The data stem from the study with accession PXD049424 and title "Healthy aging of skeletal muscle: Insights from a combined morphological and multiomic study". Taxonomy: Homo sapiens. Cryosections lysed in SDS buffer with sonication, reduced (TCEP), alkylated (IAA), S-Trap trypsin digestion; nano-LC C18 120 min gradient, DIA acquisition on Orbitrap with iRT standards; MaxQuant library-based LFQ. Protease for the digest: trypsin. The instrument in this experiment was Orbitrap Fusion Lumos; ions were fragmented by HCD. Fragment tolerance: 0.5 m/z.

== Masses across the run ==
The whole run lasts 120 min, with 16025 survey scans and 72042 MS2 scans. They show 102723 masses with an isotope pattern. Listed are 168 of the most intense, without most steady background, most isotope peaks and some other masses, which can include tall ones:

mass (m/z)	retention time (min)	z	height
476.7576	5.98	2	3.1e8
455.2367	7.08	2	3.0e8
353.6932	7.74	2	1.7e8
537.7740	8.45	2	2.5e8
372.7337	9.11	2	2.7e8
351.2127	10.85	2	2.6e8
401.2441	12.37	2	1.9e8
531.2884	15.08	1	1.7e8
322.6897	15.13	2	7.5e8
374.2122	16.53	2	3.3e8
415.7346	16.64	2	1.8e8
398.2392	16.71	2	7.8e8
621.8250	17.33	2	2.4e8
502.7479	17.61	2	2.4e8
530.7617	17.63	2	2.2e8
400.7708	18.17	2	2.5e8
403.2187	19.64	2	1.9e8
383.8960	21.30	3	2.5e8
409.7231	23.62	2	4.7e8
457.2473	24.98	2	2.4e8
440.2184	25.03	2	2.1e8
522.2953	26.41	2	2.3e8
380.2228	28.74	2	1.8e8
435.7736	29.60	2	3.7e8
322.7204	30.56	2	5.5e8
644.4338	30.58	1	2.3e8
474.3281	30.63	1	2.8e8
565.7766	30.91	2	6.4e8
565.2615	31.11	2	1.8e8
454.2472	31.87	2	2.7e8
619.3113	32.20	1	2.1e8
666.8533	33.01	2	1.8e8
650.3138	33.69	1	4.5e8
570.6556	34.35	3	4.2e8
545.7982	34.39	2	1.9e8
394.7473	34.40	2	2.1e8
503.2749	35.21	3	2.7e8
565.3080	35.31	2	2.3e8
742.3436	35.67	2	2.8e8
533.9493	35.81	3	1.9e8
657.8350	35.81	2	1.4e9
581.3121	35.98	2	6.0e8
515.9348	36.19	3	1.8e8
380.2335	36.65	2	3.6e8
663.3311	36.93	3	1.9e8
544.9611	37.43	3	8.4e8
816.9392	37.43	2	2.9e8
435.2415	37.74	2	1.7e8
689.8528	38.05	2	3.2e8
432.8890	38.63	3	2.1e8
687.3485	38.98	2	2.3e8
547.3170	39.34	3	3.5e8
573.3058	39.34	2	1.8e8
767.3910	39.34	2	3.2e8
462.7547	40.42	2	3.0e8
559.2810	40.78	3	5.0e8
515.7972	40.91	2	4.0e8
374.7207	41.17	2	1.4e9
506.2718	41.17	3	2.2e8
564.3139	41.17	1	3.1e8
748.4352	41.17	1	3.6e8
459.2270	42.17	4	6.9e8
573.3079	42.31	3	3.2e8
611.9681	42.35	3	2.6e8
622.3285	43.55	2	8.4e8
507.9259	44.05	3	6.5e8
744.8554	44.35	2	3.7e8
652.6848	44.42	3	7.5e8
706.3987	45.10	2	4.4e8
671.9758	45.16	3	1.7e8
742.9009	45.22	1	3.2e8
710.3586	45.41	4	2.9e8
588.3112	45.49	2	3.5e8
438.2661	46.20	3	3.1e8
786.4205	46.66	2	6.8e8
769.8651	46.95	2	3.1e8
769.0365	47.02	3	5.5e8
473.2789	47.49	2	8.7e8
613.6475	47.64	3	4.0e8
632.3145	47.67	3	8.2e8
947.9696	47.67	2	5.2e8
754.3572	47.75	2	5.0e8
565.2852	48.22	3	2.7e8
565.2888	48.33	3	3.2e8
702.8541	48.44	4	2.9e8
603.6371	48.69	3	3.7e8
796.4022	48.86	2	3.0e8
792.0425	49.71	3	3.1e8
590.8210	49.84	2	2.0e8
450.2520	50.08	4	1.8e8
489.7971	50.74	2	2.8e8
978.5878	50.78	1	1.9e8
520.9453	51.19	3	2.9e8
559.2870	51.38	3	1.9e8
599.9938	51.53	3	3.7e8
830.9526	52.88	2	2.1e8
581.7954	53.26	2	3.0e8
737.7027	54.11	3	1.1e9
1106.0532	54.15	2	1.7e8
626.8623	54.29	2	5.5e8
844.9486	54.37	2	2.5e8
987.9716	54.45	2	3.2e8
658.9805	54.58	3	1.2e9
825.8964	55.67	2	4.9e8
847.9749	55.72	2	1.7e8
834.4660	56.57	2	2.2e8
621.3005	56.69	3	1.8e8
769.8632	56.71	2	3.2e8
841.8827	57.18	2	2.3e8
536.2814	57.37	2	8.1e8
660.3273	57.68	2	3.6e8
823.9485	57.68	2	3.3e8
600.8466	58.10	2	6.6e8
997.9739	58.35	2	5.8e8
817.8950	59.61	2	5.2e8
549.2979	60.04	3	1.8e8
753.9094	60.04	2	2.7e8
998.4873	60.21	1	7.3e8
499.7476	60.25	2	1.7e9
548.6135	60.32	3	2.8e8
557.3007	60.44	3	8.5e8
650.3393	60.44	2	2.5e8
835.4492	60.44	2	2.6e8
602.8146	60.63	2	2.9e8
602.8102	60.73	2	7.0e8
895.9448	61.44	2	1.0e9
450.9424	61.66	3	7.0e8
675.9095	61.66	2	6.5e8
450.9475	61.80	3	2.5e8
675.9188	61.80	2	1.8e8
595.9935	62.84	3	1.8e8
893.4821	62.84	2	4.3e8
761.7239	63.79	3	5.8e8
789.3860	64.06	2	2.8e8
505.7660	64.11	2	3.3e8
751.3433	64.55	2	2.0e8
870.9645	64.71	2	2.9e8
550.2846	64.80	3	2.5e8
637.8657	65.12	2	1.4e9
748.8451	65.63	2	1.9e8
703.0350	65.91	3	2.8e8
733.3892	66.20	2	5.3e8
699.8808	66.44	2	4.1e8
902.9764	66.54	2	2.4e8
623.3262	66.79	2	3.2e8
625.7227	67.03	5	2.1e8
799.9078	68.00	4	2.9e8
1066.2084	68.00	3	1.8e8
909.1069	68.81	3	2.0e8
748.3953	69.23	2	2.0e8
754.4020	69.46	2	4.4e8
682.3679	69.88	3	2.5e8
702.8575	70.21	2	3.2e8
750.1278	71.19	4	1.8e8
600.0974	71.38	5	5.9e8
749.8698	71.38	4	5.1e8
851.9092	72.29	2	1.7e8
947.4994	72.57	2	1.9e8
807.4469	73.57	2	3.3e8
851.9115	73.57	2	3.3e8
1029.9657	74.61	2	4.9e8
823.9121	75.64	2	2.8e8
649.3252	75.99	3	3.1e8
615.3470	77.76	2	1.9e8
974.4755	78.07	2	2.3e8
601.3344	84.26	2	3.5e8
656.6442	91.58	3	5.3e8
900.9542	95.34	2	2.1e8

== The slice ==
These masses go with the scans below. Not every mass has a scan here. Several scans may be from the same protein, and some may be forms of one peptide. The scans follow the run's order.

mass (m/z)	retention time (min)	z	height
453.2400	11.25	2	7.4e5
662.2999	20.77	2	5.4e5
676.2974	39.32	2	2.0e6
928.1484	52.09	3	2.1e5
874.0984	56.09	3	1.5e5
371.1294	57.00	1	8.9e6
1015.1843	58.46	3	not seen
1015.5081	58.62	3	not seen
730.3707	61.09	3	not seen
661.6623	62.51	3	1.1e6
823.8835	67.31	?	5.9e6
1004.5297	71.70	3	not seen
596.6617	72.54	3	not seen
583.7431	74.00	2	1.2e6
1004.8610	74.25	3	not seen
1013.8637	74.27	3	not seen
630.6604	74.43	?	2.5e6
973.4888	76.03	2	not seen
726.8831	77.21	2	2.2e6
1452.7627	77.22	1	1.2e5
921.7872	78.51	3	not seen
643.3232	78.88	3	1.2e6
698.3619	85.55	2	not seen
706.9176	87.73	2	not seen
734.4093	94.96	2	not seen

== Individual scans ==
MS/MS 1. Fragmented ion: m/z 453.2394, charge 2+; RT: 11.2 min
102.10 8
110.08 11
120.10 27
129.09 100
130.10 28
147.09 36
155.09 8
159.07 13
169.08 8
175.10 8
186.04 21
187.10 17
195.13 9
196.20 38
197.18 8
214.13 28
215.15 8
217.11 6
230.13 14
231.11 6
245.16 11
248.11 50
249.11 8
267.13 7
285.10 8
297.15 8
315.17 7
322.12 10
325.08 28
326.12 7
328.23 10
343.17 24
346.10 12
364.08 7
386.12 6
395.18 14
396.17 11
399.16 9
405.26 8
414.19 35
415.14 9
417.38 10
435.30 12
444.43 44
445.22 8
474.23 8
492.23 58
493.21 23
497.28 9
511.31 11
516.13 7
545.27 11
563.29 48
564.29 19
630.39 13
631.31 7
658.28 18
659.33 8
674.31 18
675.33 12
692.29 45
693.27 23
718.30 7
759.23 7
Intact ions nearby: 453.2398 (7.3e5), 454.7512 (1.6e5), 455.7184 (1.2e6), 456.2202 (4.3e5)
Proposed peptide: [+27.9949]-GKEAPFTK [fairly high]
Peak annotations:
Imm-F: 120.10
y1-H2O: 129.09
y1: 147.09
a2: 186.04
b2: 214.13
y2-H2O: 230.13
y2: 248.11
a3: 315.17
b3-H2O: 325.08
b3: 343.17
a4: 386.12
y3: 395.18
b4: 414.19
b4 iso1: 415.14
precursor-H2O^2: 444.43
y4-H2O: 474.23
y4: 492.23
b5: 511.31
y5-H2O: 545.27
y5: 563.29
y5 iso1: 564.29
b6: 658.28
b6 iso1: 659.33
y6-H2O: 674.31
y6: 692.29
y6 iso1: 693.27
b7: 759.23

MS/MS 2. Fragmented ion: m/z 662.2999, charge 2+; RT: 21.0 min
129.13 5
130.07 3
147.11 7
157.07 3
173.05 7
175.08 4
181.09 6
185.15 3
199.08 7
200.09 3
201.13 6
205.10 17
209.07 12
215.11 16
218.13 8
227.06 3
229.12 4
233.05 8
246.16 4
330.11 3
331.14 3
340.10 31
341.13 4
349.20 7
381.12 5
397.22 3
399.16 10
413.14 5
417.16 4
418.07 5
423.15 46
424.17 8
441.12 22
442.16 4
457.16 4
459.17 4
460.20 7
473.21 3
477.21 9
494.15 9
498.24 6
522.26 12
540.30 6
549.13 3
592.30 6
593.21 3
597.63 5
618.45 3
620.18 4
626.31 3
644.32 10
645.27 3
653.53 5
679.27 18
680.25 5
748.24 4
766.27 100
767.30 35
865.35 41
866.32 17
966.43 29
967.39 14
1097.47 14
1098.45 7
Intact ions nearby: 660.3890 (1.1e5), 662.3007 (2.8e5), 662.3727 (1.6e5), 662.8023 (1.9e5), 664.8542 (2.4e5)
Proposed peptide: EPMTVSSDQMAK [high]
Peak annotations:
y1-H2O: 129.13
y1: 147.11
a2: 199.08
y2-NH3: 201.13
b2-H2O: 209.07
y2: 218.13
b2: 227.06
a3: 330.11
b3-H2O or y6^2: 340.10
y3: 349.20
b4-H2O: 441.12
y4-NH3: 460.20
y4: 477.21
y5: 592.30
b6: 645.27
y6: 679.27
y6 iso1: 680.25
y7-H2O: 748.24
y7: 766.27
y7 iso1: 767.30
y8: 865.35
y8 iso1: 866.32
y9: 966.43
y9 iso1: 967.39
y10: 1097.47
y10 iso1: 1098.45

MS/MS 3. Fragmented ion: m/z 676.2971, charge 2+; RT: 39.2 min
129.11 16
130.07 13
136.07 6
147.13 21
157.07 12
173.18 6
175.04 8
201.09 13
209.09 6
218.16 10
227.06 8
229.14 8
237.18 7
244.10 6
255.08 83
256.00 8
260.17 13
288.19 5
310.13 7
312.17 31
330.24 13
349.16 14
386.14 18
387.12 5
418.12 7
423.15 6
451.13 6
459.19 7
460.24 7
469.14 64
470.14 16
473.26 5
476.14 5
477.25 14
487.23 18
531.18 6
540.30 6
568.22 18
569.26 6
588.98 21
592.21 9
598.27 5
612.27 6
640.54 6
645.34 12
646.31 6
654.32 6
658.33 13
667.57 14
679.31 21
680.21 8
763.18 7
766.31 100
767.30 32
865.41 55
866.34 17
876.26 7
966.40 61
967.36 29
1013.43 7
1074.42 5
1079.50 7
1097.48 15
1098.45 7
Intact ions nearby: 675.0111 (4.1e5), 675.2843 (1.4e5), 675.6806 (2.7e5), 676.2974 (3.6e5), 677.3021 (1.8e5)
Against scan 2, this peptide measures about 27.99 Da heavier. Recurring here: that scan's y3, y4, y5, y6, y7, y8, y9 and y10. Shifted by that mass: that scan's b2 to 255.08.
Proposed peptide: [+27.9949]-EPMTVSSDQMAK [fairly high]
Peak annotations:
y1-H2O: 129.11
y1: 147.13
y2-NH3: 201.09
y2: 218.16
a2: 227.06
b2-H2O: 237.18
b2: 255.08
y3: 349.16
b3: 386.14
b3 iso1: 387.12
b4-H2O: 469.14
b4-H2O iso1: 470.14
y4: 477.25
b4: 487.23
b5-H2O: 568.22
y11-H2O^2: 588.98
y5: 592.21
precursor-H2O^2: 667.57
y6: 679.31
y6 iso1: 680.21
y7: 766.31
y7 iso1: 767.30
y8: 865.41
y8 iso1: 866.34
y9: 966.40
y9 iso1: 967.36
y10-H2O: 1079.50
y10: 1097.48
y10 iso1: 1098.45

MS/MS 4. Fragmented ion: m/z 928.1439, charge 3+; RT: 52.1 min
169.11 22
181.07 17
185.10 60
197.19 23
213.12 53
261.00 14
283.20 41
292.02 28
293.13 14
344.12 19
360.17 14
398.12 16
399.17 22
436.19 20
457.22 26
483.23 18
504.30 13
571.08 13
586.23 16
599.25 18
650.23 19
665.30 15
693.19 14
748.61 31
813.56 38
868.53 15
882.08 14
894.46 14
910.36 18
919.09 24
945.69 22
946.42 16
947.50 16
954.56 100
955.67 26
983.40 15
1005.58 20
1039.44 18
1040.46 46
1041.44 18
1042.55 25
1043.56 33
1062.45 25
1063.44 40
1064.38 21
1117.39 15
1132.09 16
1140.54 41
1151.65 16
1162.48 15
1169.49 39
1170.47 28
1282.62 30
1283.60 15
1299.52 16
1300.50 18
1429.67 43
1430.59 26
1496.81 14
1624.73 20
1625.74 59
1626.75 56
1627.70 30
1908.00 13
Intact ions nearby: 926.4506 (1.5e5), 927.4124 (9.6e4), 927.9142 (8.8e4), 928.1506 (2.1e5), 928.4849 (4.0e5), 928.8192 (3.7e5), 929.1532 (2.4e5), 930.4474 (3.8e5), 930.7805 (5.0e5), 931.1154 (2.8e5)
Proposed peptide: VIYQGVNTPGQPVFLEGQQQSLHN[+0.9840]K [low] / VIYQGVNTPGQPVFLEGQQQ[+0.9840]SLHNK [very low] / VIYQGVNTPGQPVFLEGQQ[+0.9840]QSLHNK [very low] / VIYQGVNTPGQPVFLEGQ[+0.9840]QQSLHNK [very low]
Peak annotations, taking the likeliest candidate:
a2: 185.10
b2: 213.12
y3: 399.17
b4: 504.30
y5: 599.25
y14^2: 813.56
y15-H2O^2: 868.53
y17-H2O^2: 945.69
y17^2: 954.56
y8: 983.40
y9: 1040.46
y9 iso1: 1041.44
y19^2: 1062.45
y21^2 or b11-NH3: 1140.54
y10: 1169.49
y10 iso1: 1170.47
y11: 1282.62
y11 iso1: 1283.60
y12: 1429.67
y12 iso1: 1430.59
y14: 1625.74
y14 iso1: 1626.75
y17: 1908.00

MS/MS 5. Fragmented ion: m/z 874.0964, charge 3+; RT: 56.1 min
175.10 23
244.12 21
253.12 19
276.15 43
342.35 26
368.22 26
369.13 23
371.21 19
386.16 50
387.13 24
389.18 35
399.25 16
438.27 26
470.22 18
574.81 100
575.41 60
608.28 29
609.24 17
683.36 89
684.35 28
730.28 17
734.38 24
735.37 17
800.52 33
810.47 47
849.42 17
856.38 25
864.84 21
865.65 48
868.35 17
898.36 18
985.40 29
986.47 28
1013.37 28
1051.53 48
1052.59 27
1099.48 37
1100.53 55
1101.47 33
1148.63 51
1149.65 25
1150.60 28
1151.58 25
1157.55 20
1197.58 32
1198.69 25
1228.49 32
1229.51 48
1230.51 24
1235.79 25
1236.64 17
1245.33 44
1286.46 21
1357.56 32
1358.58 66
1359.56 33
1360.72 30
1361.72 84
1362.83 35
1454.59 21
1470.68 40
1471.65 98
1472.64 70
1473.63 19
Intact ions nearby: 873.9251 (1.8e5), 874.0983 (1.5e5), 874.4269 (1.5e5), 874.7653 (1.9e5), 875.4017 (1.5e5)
Proposed peptide: [+27.9949]-EAGTTPAKDEEEVSPPSALPPGLGSR [very low]
Peak annotations:
y1: 175.10
y2-H2O: 244.12
y7^2: 342.35
b5-H2O: 470.22
y12^2: 574.81
y7: 683.36
y7 iso1: 684.35
y9-H2O: 849.42
y11: 1051.53
y11 iso1: 1052.59
y12: 1148.63
y12 iso1: 1149.65
b11: 1157.55
y13: 1235.79
y13 iso1: 1236.64
b12: 1286.46
b14-H2O: 1454.59

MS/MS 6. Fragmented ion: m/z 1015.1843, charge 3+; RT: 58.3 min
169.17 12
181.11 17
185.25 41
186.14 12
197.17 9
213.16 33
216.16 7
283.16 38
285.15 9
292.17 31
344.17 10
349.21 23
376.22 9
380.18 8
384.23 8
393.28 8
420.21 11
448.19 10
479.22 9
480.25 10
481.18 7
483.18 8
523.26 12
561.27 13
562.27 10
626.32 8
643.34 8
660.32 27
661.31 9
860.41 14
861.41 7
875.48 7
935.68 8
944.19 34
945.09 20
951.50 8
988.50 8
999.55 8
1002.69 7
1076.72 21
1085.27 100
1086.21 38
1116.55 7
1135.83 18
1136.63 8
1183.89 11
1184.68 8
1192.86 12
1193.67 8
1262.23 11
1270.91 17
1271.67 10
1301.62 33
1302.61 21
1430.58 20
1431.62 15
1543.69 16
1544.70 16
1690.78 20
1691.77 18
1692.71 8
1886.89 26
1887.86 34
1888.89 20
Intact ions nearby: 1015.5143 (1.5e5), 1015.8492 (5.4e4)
Proposed peptide: VIYQGVNTPGQPVFLEGQQQSLHNKDF [high]
Peak annotations:
a2: 185.25
b2: 213.16
b3: 376.22
y4: 523.26
b5: 561.27
y5 or b6: 660.32
y7: 860.41
y7 iso1: 861.41
b8: 875.48
y16^2: 944.19
y8: 988.50
y19^2: 1085.27
y9: 1116.55
y20^2 or b21^2: 1135.83
b22^2 or y21^2: 1192.86
y23^2: 1270.91
y11: 1301.62
y11 iso1: 1302.61
y12: 1430.58
y12 iso1: 1431.62
y13: 1543.69
y13 iso1: 1544.70
y14: 1690.78
y14 iso1: 1691.77
y16: 1886.89
y16 iso1: 1887.86

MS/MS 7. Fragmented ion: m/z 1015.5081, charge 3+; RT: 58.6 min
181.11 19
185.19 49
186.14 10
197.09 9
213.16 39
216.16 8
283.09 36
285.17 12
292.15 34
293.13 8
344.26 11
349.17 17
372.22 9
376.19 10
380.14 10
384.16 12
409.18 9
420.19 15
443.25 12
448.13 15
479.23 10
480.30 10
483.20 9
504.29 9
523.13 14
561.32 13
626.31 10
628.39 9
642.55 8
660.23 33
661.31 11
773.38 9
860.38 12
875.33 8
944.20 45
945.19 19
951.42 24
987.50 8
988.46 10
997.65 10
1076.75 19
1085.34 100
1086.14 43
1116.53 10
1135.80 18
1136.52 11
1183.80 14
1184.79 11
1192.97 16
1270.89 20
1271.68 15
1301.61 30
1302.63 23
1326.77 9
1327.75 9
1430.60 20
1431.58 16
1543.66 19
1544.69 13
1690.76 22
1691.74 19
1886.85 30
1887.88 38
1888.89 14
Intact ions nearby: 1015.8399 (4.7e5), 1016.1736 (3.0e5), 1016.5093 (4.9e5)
Proposed peptide: VIYQGVNTPGQPVFLEGQ[+0.9840]QQSLHNKDF [low] / VIYQGVNTPGQ[+0.9840]PVFLEGQQQSLHNKDF [very low] / VIYQGVN[+0.9840]TPGQPVFLEGQQQSLHNKDF [very low] / VIYQGVNTPGQPVFLEGQQ[+0.9840]QSLHNKDF [very low]
Peak annotations, taking the likeliest candidate:
a2: 185.19
b2: 213.16
b3: 376.19
y3: 409.18
b4: 504.29
y4: 523.13
b5: 561.32
y5: 660.23
y5 iso1: 661.31
y6: 773.38
y7: 860.38
b8: 875.33
y16^2: 944.20
y8: 988.46
y19^2: 1085.34
y9: 1116.53
b21^2 or y20^2: 1136.52
y21^2 or b22^2: 1192.97
y23^2: 1270.89
y12: 1431.58
y16: 1887.88
y16 iso1: 1888.89

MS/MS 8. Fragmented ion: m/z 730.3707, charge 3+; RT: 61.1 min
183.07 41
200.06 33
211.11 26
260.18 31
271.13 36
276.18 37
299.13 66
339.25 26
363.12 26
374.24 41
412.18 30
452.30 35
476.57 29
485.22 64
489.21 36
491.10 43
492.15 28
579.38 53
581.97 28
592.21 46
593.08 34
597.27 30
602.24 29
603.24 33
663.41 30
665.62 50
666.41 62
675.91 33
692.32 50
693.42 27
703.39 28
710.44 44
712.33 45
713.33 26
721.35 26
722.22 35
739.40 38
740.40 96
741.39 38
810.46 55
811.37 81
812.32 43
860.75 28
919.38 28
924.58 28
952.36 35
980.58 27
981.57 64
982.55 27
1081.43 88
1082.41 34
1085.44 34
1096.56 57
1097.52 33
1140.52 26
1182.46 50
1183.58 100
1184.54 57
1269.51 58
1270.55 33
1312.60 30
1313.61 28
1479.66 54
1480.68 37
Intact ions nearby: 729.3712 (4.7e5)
Proposed peptide: QAVLGAGLPISTPC[+305.0682]TTINK [medium]
Peak annotations:
b2-NH3: 183.07
b2: 200.06
a3: 271.13
b3: 299.13
y3: 374.24
b4: 412.18
b7: 597.27
b13^2: 603.24
b8: 710.44
y11^2: 740.40
y14^2: 860.75
y7: 1081.43
y7 iso1: 1082.41
y8: 1182.46
y9: 1269.51
y9 iso1: 1270.55
y11: 1479.66
y11 iso1: 1480.68

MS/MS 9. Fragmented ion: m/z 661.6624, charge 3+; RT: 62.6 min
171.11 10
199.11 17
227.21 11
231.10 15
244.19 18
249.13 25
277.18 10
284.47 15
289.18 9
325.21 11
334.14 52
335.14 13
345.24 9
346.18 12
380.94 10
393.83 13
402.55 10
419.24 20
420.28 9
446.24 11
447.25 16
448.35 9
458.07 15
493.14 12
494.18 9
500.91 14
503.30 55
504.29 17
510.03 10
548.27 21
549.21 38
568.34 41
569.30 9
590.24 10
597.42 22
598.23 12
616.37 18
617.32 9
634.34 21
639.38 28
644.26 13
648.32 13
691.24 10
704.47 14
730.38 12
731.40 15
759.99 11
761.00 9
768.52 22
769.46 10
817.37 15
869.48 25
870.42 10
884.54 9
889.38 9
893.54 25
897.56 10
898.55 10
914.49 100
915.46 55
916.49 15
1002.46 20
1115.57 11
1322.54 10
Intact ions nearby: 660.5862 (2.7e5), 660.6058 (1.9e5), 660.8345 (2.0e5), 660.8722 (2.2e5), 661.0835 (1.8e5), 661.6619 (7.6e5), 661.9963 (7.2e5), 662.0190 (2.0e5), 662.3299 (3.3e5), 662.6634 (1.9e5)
Proposed peptide: LGYILTC[+305.0682]PSNLGTGLR [fairly high]
Peak annotations:
b2: 171.11
b3: 334.14
y3: 345.24
a4: 419.24
y4: 446.24
b4: 447.25
y9^2: 458.07
y5: 503.30
y5 iso1: 504.29
y6: 616.37
y6 iso1: 617.32
y7: 730.38
y8: 817.37
y9: 914.49
y9 iso1: 915.46
y10: 1322.54

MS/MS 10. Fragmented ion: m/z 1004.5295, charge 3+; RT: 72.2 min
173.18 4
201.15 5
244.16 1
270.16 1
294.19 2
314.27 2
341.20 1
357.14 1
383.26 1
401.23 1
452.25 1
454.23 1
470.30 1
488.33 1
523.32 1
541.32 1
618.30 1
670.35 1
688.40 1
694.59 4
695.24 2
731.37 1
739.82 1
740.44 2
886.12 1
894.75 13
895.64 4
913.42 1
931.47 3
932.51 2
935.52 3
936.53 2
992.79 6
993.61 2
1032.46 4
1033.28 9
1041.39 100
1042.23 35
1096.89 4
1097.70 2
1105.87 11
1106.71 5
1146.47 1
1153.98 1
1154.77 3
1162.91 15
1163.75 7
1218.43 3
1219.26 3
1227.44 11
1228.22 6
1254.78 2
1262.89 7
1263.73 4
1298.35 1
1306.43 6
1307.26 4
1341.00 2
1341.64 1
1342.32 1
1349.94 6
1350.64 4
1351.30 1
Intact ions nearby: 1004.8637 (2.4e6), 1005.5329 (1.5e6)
Proposed peptide: SLLSSAENEPPVPLVSNWRPPQPINNR [fairly high]
Peak annotations:
a2: 173.18
b2: 201.15
b3: 314.27
y18^3: 694.59
y15^2: 894.75
b9: 931.47
b9 iso1: 932.51
y8: 935.52
y8 iso1: 936.53
y17^2: 992.79
y18^2: 1041.39
y19^2: 1105.87
y20^2: 1162.91
y21^2: 1227.44
y22^2: 1262.89
y23^2: 1306.43
y24^2: 1349.94

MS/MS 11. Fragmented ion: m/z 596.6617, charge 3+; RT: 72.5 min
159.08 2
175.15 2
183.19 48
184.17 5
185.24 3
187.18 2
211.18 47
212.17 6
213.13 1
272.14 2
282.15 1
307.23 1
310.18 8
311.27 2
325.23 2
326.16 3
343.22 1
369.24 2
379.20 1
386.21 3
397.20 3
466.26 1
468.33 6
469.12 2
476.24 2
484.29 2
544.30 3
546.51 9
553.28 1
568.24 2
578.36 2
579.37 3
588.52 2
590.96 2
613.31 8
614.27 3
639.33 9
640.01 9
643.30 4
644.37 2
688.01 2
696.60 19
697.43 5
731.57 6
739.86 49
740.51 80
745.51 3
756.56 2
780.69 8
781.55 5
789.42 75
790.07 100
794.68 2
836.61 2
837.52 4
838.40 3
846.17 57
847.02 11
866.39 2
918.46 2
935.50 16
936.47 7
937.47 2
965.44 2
Proposed peptide: PLVSNWRPPQPINNR [high]
Peak annotations:
y1: 175.15
a2: 183.19
b2: 211.18
b3: 310.18
a4: 369.24
y3-NH3: 386.21
b4: 397.20
y8^2: 468.33
y9^2: 546.51
b10-H2O^2: 579.37
b10^2: 588.52
y5: 613.31
y5 iso1: 614.27
y10^2: 639.33
y11^2: 696.60
y12^2: 739.86
y13-H2O^2: 780.69
y13^2: 789.42
y14^2: 846.17
y8: 935.50
y8 iso1: 936.47

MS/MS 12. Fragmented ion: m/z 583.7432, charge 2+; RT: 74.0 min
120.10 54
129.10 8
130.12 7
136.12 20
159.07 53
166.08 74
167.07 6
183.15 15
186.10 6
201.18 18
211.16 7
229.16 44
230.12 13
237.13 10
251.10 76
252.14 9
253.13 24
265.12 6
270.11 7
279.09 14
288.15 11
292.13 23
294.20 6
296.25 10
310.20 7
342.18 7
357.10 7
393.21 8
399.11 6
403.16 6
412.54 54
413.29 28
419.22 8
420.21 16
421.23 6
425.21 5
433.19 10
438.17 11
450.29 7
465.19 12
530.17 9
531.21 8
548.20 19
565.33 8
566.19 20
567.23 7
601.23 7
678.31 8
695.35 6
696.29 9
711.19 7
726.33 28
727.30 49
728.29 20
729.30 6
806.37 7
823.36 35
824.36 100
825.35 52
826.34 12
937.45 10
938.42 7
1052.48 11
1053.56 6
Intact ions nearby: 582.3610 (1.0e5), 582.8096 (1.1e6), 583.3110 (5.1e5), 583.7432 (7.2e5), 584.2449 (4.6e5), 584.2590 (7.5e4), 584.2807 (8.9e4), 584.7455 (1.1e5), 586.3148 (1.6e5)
Proposed peptide: DYWTYQGSF [high]
Peak annotations:
Imm-F: 120.10
Imm-Y: 136.12
Imm-W: 159.07
y1: 166.08
a2: 251.10
y2: 253.13
b2: 279.09
y3-H2O: 292.13
y3: 310.20
y4-H2O: 420.21
y4: 438.17
b3: 465.19
b4-H2O: 548.20
b4: 566.19
b4 iso1: 567.23
y5: 601.23
b5-H2O: 711.19
b5: 729.30

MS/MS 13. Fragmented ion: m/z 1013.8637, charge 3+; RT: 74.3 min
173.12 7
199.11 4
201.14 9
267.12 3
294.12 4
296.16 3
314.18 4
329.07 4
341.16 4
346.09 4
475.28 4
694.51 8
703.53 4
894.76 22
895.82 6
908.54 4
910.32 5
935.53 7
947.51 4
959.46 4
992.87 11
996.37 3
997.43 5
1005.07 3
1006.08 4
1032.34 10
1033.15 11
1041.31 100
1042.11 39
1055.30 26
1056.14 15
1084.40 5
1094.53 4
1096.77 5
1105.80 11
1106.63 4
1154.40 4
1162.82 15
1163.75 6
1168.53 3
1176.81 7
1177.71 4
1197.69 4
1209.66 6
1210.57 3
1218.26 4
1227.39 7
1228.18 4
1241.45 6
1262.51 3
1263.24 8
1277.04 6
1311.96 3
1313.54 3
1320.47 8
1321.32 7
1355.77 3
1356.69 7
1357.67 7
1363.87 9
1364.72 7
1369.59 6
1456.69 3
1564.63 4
Proposed peptide: SLLSS[+27.9949]AENEPPVPLVSNWRPPQPINNR [very low] / SLLS[+27.9949]SAENEPPVPLVSNWRPPQPINNR [very low]
Peak annotations, taking the likeliest candidate:
a2: 173.12
b2: 201.14
b3-H2O: 296.16
b3: 314.18
y18^3: 694.51
y15^2: 894.76
y8: 935.53
b9: 959.46
y17^2: 992.87
y18-H2O^2: 1032.34
y18^2: 1041.31
y19^2: 1105.80
y20^2: 1162.82
y21^2: 1227.39
y23^2: 1320.47
y24^2: 1363.87

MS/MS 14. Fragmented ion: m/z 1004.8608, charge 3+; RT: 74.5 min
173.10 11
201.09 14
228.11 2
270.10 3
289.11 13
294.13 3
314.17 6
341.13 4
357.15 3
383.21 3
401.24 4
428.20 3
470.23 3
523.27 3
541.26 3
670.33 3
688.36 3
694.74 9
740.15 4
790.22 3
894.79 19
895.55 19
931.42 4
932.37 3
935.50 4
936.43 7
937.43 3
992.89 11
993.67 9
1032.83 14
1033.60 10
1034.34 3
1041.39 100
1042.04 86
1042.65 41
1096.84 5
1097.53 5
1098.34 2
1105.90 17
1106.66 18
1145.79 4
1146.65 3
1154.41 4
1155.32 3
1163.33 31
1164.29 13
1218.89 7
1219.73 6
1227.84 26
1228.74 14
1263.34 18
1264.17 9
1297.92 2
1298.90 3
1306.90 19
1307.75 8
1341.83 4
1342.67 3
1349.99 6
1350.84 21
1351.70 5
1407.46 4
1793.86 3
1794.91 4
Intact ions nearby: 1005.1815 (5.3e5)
Compared with scan 10, the neutral mass is about 0.99 Da heavier. Shared peaks include scan 10's y17^2, y18^2, y18^3, y19^2, y20^2, y21^2, y22^2 and y23^2.
Proposed peptide: SLLSSAENEPPVPLVSNWRPPQPIN[+0.9840]NR [medium] / SLLSSAENEPPVPLVSNWRPPQ[+0.9840]PINNR [very low] / SLLSSAENEPPVPLVSNWRPPQPINN[+0.9840]R [very low] / SLLSSAENEPPVPLVSN[+0.9840]WRPPQPINNR [very low]
Peak annotations, taking the likeliest candidate:
a2: 173.10
b2: 201.09
y2: 289.11
b3: 314.17
b4-H2O: 383.21
b4: 401.24
b5-H2O: 470.23
b6-H2O: 541.26
b7-H2O: 670.33
b7: 688.36
y18^3: 694.74
y13^2: 790.22
y15^2 or y24-H2O^3: 894.79
b9: 931.42
b9 iso1: 932.37
y16-H2O^2: 935.50
y8: 936.43
y8 iso1: 937.43
y17^2: 992.89
y18-H2O^2: 1032.83
y18^2: 1041.39
y19^2: 1105.90
y20^2: 1163.33
y21^2: 1227.84
y22^2: 1263.34
y23^2: 1306.90

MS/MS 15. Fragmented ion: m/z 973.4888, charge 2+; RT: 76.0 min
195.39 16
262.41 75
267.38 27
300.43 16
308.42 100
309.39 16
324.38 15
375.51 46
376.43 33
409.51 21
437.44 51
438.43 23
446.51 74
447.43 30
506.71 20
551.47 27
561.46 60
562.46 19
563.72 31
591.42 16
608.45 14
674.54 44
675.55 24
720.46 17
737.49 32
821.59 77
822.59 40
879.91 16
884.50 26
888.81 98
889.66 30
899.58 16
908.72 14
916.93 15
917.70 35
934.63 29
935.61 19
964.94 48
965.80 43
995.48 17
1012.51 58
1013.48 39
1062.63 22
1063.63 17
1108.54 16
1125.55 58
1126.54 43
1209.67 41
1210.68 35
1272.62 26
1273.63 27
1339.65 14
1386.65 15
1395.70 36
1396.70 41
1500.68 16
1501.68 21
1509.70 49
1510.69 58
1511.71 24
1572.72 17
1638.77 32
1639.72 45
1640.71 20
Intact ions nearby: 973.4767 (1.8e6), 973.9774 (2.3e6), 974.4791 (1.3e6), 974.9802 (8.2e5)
Proposed peptide: IGHENGEFQIFLDALDK [high]
Peak annotations:
y2: 262.41
b3: 308.42
y3: 375.51
a4: 409.51
b4: 437.44
y4: 446.51
y4 iso1: 447.43
b5: 551.47
y5: 561.46
y5 iso1: 562.46
b10^2: 563.72
b6-NH3: 591.42
b6: 608.45
y6: 674.54
y6 iso1: 675.55
b7-NH3: 720.46
b7: 737.49
y7: 821.59
y7 iso1: 822.59
b8: 884.50
y15^2: 888.81
y8: 934.63
y8 iso1: 935.61
precursor-H2O^2: 964.94
b9-NH3: 995.48
b9: 1012.51
b9 iso1: 1013.48
y9: 1062.63
y9 iso1: 1063.63
b10-NH3: 1108.54
b10: 1125.55
b10 iso1: 1126.54
y10: 1209.67
y10 iso1: 1210.68
b11: 1272.62
y12: 1395.70
b13: 1500.68
y13: 1509.70
y14: 1638.77

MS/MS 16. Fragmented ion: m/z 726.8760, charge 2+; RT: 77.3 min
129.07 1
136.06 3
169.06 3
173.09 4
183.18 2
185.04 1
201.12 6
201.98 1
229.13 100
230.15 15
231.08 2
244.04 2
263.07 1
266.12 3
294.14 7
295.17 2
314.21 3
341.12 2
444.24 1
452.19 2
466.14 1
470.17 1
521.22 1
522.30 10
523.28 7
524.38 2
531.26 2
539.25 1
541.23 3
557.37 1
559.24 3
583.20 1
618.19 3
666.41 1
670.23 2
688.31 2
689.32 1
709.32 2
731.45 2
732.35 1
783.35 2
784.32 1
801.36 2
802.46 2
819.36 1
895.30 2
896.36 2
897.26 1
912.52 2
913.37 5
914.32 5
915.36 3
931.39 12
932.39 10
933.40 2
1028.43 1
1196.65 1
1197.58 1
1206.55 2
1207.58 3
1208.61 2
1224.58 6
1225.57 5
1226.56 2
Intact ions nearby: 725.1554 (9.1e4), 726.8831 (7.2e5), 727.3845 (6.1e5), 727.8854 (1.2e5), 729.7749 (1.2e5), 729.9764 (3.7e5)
Compared with scan 10, the neutral mass is about 1558.83 Da lighter. The peaks in common include scan 10's b2, b3 and b9.
Proposed peptide: SLLSSAENEPPVPL [fairly high]
Peak annotations:
a2: 173.09
b2-H2O: 183.18
b2: 201.12
y2: 229.13
b3: 314.21
y5: 522.30
b6-H2O: 541.23
b6: 559.24
b8: 802.46
b9-H2O: 913.37
b9-NH3: 914.32
b9-NH3 iso1: 915.36
b9: 931.39
b12-NH3: 1207.58
b12-NH3 iso1: 1208.61
b12: 1224.58
b12 iso1: 1225.57

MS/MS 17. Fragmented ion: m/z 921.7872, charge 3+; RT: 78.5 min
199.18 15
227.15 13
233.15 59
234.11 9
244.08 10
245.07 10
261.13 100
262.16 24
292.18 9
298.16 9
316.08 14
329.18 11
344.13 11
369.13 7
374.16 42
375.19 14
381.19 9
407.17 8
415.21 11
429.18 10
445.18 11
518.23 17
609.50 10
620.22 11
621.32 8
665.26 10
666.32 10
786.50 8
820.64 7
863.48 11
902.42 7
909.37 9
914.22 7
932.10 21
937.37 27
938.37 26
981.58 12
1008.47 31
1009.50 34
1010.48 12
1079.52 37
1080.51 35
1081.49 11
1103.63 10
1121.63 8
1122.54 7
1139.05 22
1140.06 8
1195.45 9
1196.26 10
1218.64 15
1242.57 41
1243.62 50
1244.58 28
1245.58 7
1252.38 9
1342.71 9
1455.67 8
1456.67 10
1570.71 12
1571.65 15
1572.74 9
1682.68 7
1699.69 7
Proposed peptide: LFLLADEVYQDNVYAAGSQ[+0.9840]FHSFK [low] / LFLLADEVYQDN[+0.9840]VYAAGSQFHSFK [very low]
Peak annotations, taking the likeliest candidate:
a2: 233.15
b2-NH3 or b4^2: 244.08
b2: 261.13
b3: 374.16
b3 iso1: 375.19
y3: 381.19
y4: 518.23
y5: 665.26
y14^2: 786.50
y16^2: 932.10
y8: 938.37
y17^2: 981.58
y9: 1009.50
y9 iso1: 1010.48
y10: 1080.51
y10 iso1: 1081.49
y19^2: 1103.63
y20^2: 1139.05
y21^2: 1195.45
y11: 1243.62
y11 iso1: 1244.58
y22^2: 1252.38
y12: 1342.71
y13: 1456.67
y14: 1571.65
y14 iso1: 1572.74
y15-NH3: 1682.68
y15: 1699.69

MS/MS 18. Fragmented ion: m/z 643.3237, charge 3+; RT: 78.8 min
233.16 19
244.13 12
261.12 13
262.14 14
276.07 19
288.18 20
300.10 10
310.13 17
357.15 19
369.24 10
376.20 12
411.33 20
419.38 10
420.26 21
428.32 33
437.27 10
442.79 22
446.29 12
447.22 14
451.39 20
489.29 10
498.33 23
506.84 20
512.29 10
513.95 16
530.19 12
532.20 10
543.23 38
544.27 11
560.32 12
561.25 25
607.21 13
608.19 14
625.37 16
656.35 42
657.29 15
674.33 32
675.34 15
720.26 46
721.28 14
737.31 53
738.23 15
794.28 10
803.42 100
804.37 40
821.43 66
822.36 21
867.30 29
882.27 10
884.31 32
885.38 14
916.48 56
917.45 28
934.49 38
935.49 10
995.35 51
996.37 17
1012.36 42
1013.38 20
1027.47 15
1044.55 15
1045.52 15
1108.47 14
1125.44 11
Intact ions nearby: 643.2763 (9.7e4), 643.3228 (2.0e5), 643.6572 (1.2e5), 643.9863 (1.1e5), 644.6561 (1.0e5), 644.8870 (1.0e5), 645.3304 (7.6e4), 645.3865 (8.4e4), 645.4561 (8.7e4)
Proposed peptide: unknown

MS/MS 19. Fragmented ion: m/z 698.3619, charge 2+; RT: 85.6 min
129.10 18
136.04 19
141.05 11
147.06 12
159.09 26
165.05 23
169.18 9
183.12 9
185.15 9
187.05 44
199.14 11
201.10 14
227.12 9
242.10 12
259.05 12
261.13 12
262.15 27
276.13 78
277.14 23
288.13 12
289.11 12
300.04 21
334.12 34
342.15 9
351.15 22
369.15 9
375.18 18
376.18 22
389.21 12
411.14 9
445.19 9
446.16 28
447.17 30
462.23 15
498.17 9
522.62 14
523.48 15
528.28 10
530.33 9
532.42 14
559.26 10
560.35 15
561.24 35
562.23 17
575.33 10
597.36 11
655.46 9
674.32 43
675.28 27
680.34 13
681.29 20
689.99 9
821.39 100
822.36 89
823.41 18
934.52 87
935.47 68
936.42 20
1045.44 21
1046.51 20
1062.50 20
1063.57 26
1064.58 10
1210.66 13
Against scan 15, the neutral mass is about 550.25 Da lighter. Recurring here: that scan's y2, y3, y4, y5, y6, y7, y8 and y9. Moved by the same mass: that scan's b7 to 187.05 (b2 here), b8 to 334.12 (b3 here), b9 to 462.23 (b4 here), b10 to 575.33 (b5 here).
Proposed peptide: GEFQIFLDALDK [high]
Peak annotations:
y1-H2O: 129.10
y1: 147.06
a2: 159.09
b2: 187.05
y2: 262.15
b3: 334.12
y3: 375.18
y7^2: 411.14
b4-NH3: 445.19
y4: 446.16
b4: 462.23
y5: 561.24
y5 iso1: 562.23
b5: 575.33
y6: 674.32
y7: 821.39
y8: 934.52
y9: 1062.50

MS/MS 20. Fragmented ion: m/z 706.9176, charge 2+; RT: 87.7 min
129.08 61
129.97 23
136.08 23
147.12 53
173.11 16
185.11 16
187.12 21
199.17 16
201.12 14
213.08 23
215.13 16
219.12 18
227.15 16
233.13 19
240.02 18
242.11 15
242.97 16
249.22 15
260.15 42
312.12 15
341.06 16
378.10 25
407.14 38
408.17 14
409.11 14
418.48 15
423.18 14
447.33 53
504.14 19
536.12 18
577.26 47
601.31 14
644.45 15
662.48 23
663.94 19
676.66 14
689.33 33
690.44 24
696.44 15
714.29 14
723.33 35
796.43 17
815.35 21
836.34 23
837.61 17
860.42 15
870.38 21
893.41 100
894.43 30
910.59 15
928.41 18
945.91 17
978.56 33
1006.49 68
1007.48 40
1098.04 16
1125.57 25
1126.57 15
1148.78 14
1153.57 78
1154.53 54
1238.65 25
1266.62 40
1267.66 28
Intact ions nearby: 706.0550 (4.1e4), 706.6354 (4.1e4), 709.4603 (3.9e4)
Proposed peptide: [-17.0265]-QRDGIAVIGIFLK [high]
Peak annotations:
y1-H2O: 129.08
y1: 147.12
a2: 240.02
y2-H2O: 242.11
y2: 260.15
y3: 407.14
y3 iso1: 408.17
b4-NH3: 423.18
b9^2: 447.33
b5-NH3: 536.12
y5: 577.26
y6: 690.44
b7: 723.33
b8: 836.34
y8: 860.42
b9: 893.41
b9 iso1: 894.43
b10: 1006.49
b10 iso1: 1007.48
a11: 1125.57
b11: 1153.57
b11 iso1: 1154.53
a12: 1238.65
b12: 1266.62
b12 iso1: 1267.66

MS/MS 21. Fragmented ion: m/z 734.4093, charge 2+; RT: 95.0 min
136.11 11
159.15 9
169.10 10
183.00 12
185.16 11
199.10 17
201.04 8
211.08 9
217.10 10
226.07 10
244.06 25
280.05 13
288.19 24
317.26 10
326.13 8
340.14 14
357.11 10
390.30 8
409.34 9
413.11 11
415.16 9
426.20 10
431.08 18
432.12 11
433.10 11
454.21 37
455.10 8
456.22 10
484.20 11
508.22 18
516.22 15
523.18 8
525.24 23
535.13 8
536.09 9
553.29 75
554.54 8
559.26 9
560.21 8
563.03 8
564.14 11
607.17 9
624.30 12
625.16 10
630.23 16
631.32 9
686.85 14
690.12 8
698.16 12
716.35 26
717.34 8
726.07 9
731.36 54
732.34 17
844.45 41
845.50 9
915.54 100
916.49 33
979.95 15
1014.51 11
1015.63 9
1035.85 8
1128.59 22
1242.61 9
Proposed peptide: E[-18.0106]VENVAITALEGLK [low] / EVE[-18.0106]NVAITALEGLK [low]
Peak annotations, taking the likeliest candidate:
a2: 183.00
b2: 211.08
y3: 317.26
b3: 340.14
a4: 426.20
b4: 454.21
b4 iso1: 455.10
a5: 525.24
b5-H2O: 535.13
b5: 553.29
y5: 559.26
b6-NH3: 607.17
b6: 624.30
y6: 630.23
y7: 731.36
y7 iso1: 732.34
y8: 844.45
y8 iso1: 845.50
y9: 915.54
y9 iso1: 916.49
y10: 1014.51
y10 iso1: 1015.63
y11: 1128.59

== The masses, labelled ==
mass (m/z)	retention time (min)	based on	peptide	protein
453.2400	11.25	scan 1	[+27.9949]-GKEAPFTK	CA3
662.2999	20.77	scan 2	EPMTVSSDQMAK	CA3
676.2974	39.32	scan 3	[+27.9949]-EPMTVSSDQMAK	CA3
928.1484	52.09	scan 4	VIYQGVNTPGQPVFLEGQQQSLHN[+0.9840]K (site uncertain)	MYBPC1 (or a close relative)
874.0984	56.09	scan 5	[+27.9949]-EAGTTPAKDEEEVSPPSALPPGLGSR (only a guess)	MYBPC1 (or a close relative), if the peptide is right
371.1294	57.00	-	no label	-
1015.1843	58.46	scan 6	VIYQGVNTPGQPVFLEGQQQSLHNKDF	MYBPC1 (or a close relative)
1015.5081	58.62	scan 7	VIYQGVNTPGQPVFLEGQ[+0.9840]QQSLHNKDF (site uncertain)	MYBPC1 (or a close relative)
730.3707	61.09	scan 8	QAVLGAGLPISTPC[+305.0682]TTINK (uncertain)	ACAT1, if the peptide is right
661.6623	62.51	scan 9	LGYILTC[+305.0682]PSNLGTGLR	CKMT2 (or a close relative)
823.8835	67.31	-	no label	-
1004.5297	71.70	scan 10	SLLSSAENEPPVPLVSNWRPPQPINNR	CA3
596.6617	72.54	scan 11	PLVSNWRPPQPINNR	CA3
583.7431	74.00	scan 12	DYWTYQGSF	CA3
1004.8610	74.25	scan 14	SLLSSAENEPPVPLVSNWRPPQPIN[+0.9840]NR (site uncertain)	CA3
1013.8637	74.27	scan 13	SLLSS[+27.9949]AENEPPVPLVSNWRPPQPINNR (only a guess)	CA3, if the peptide is right
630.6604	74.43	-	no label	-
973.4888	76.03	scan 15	IGHENGEFQIFLDALDK	CA3
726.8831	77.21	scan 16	SLLSSAENEPPVPL	CA3
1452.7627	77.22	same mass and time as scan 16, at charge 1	SLLSSAENEPPVPL	CA3
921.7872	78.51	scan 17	LFLLADEVYQDNVYAAGSQ[+0.9840]FHSFK (uncertain)	GPT, if the peptide is right
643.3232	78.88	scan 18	no label	-
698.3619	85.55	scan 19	GEFQIFLDALDK	CA3
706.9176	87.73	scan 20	[-17.0265]-QRDGIAVIGIFLK	CA3
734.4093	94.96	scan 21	E[-18.0106]VENVAITALEGLK (site uncertain)	CKMT2

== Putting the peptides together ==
- Scans 1, 2, 3, 10, 11, 12, 14, 15, 16, 19 and 20: 9 peptides of Carbonic anhydrase 3 (CA3, P07451). These scans cover residues 136-165, 170-177, 189-197, 213-224 and 227-253 of its 260 residues. Scan 13 may belong here too.
- Scans 4, 6 and 7: 2 peptides of Isoform 4 of Myosin-binding protein C, slow-type (MYBPC1, Q00872-4). These scans cover residues 1145-1171 of its 1171 residues. Each could also come from a close relative. Scan 5 may belong here too.
- Scans 9 and 21: 2 peptides of Creatine kinase S-type, mitochondrial (CKMT2, P17540). These scans cover residues 187-200 and 311-326 of its 419 residues. 1 of the peptides could also come from a close relative.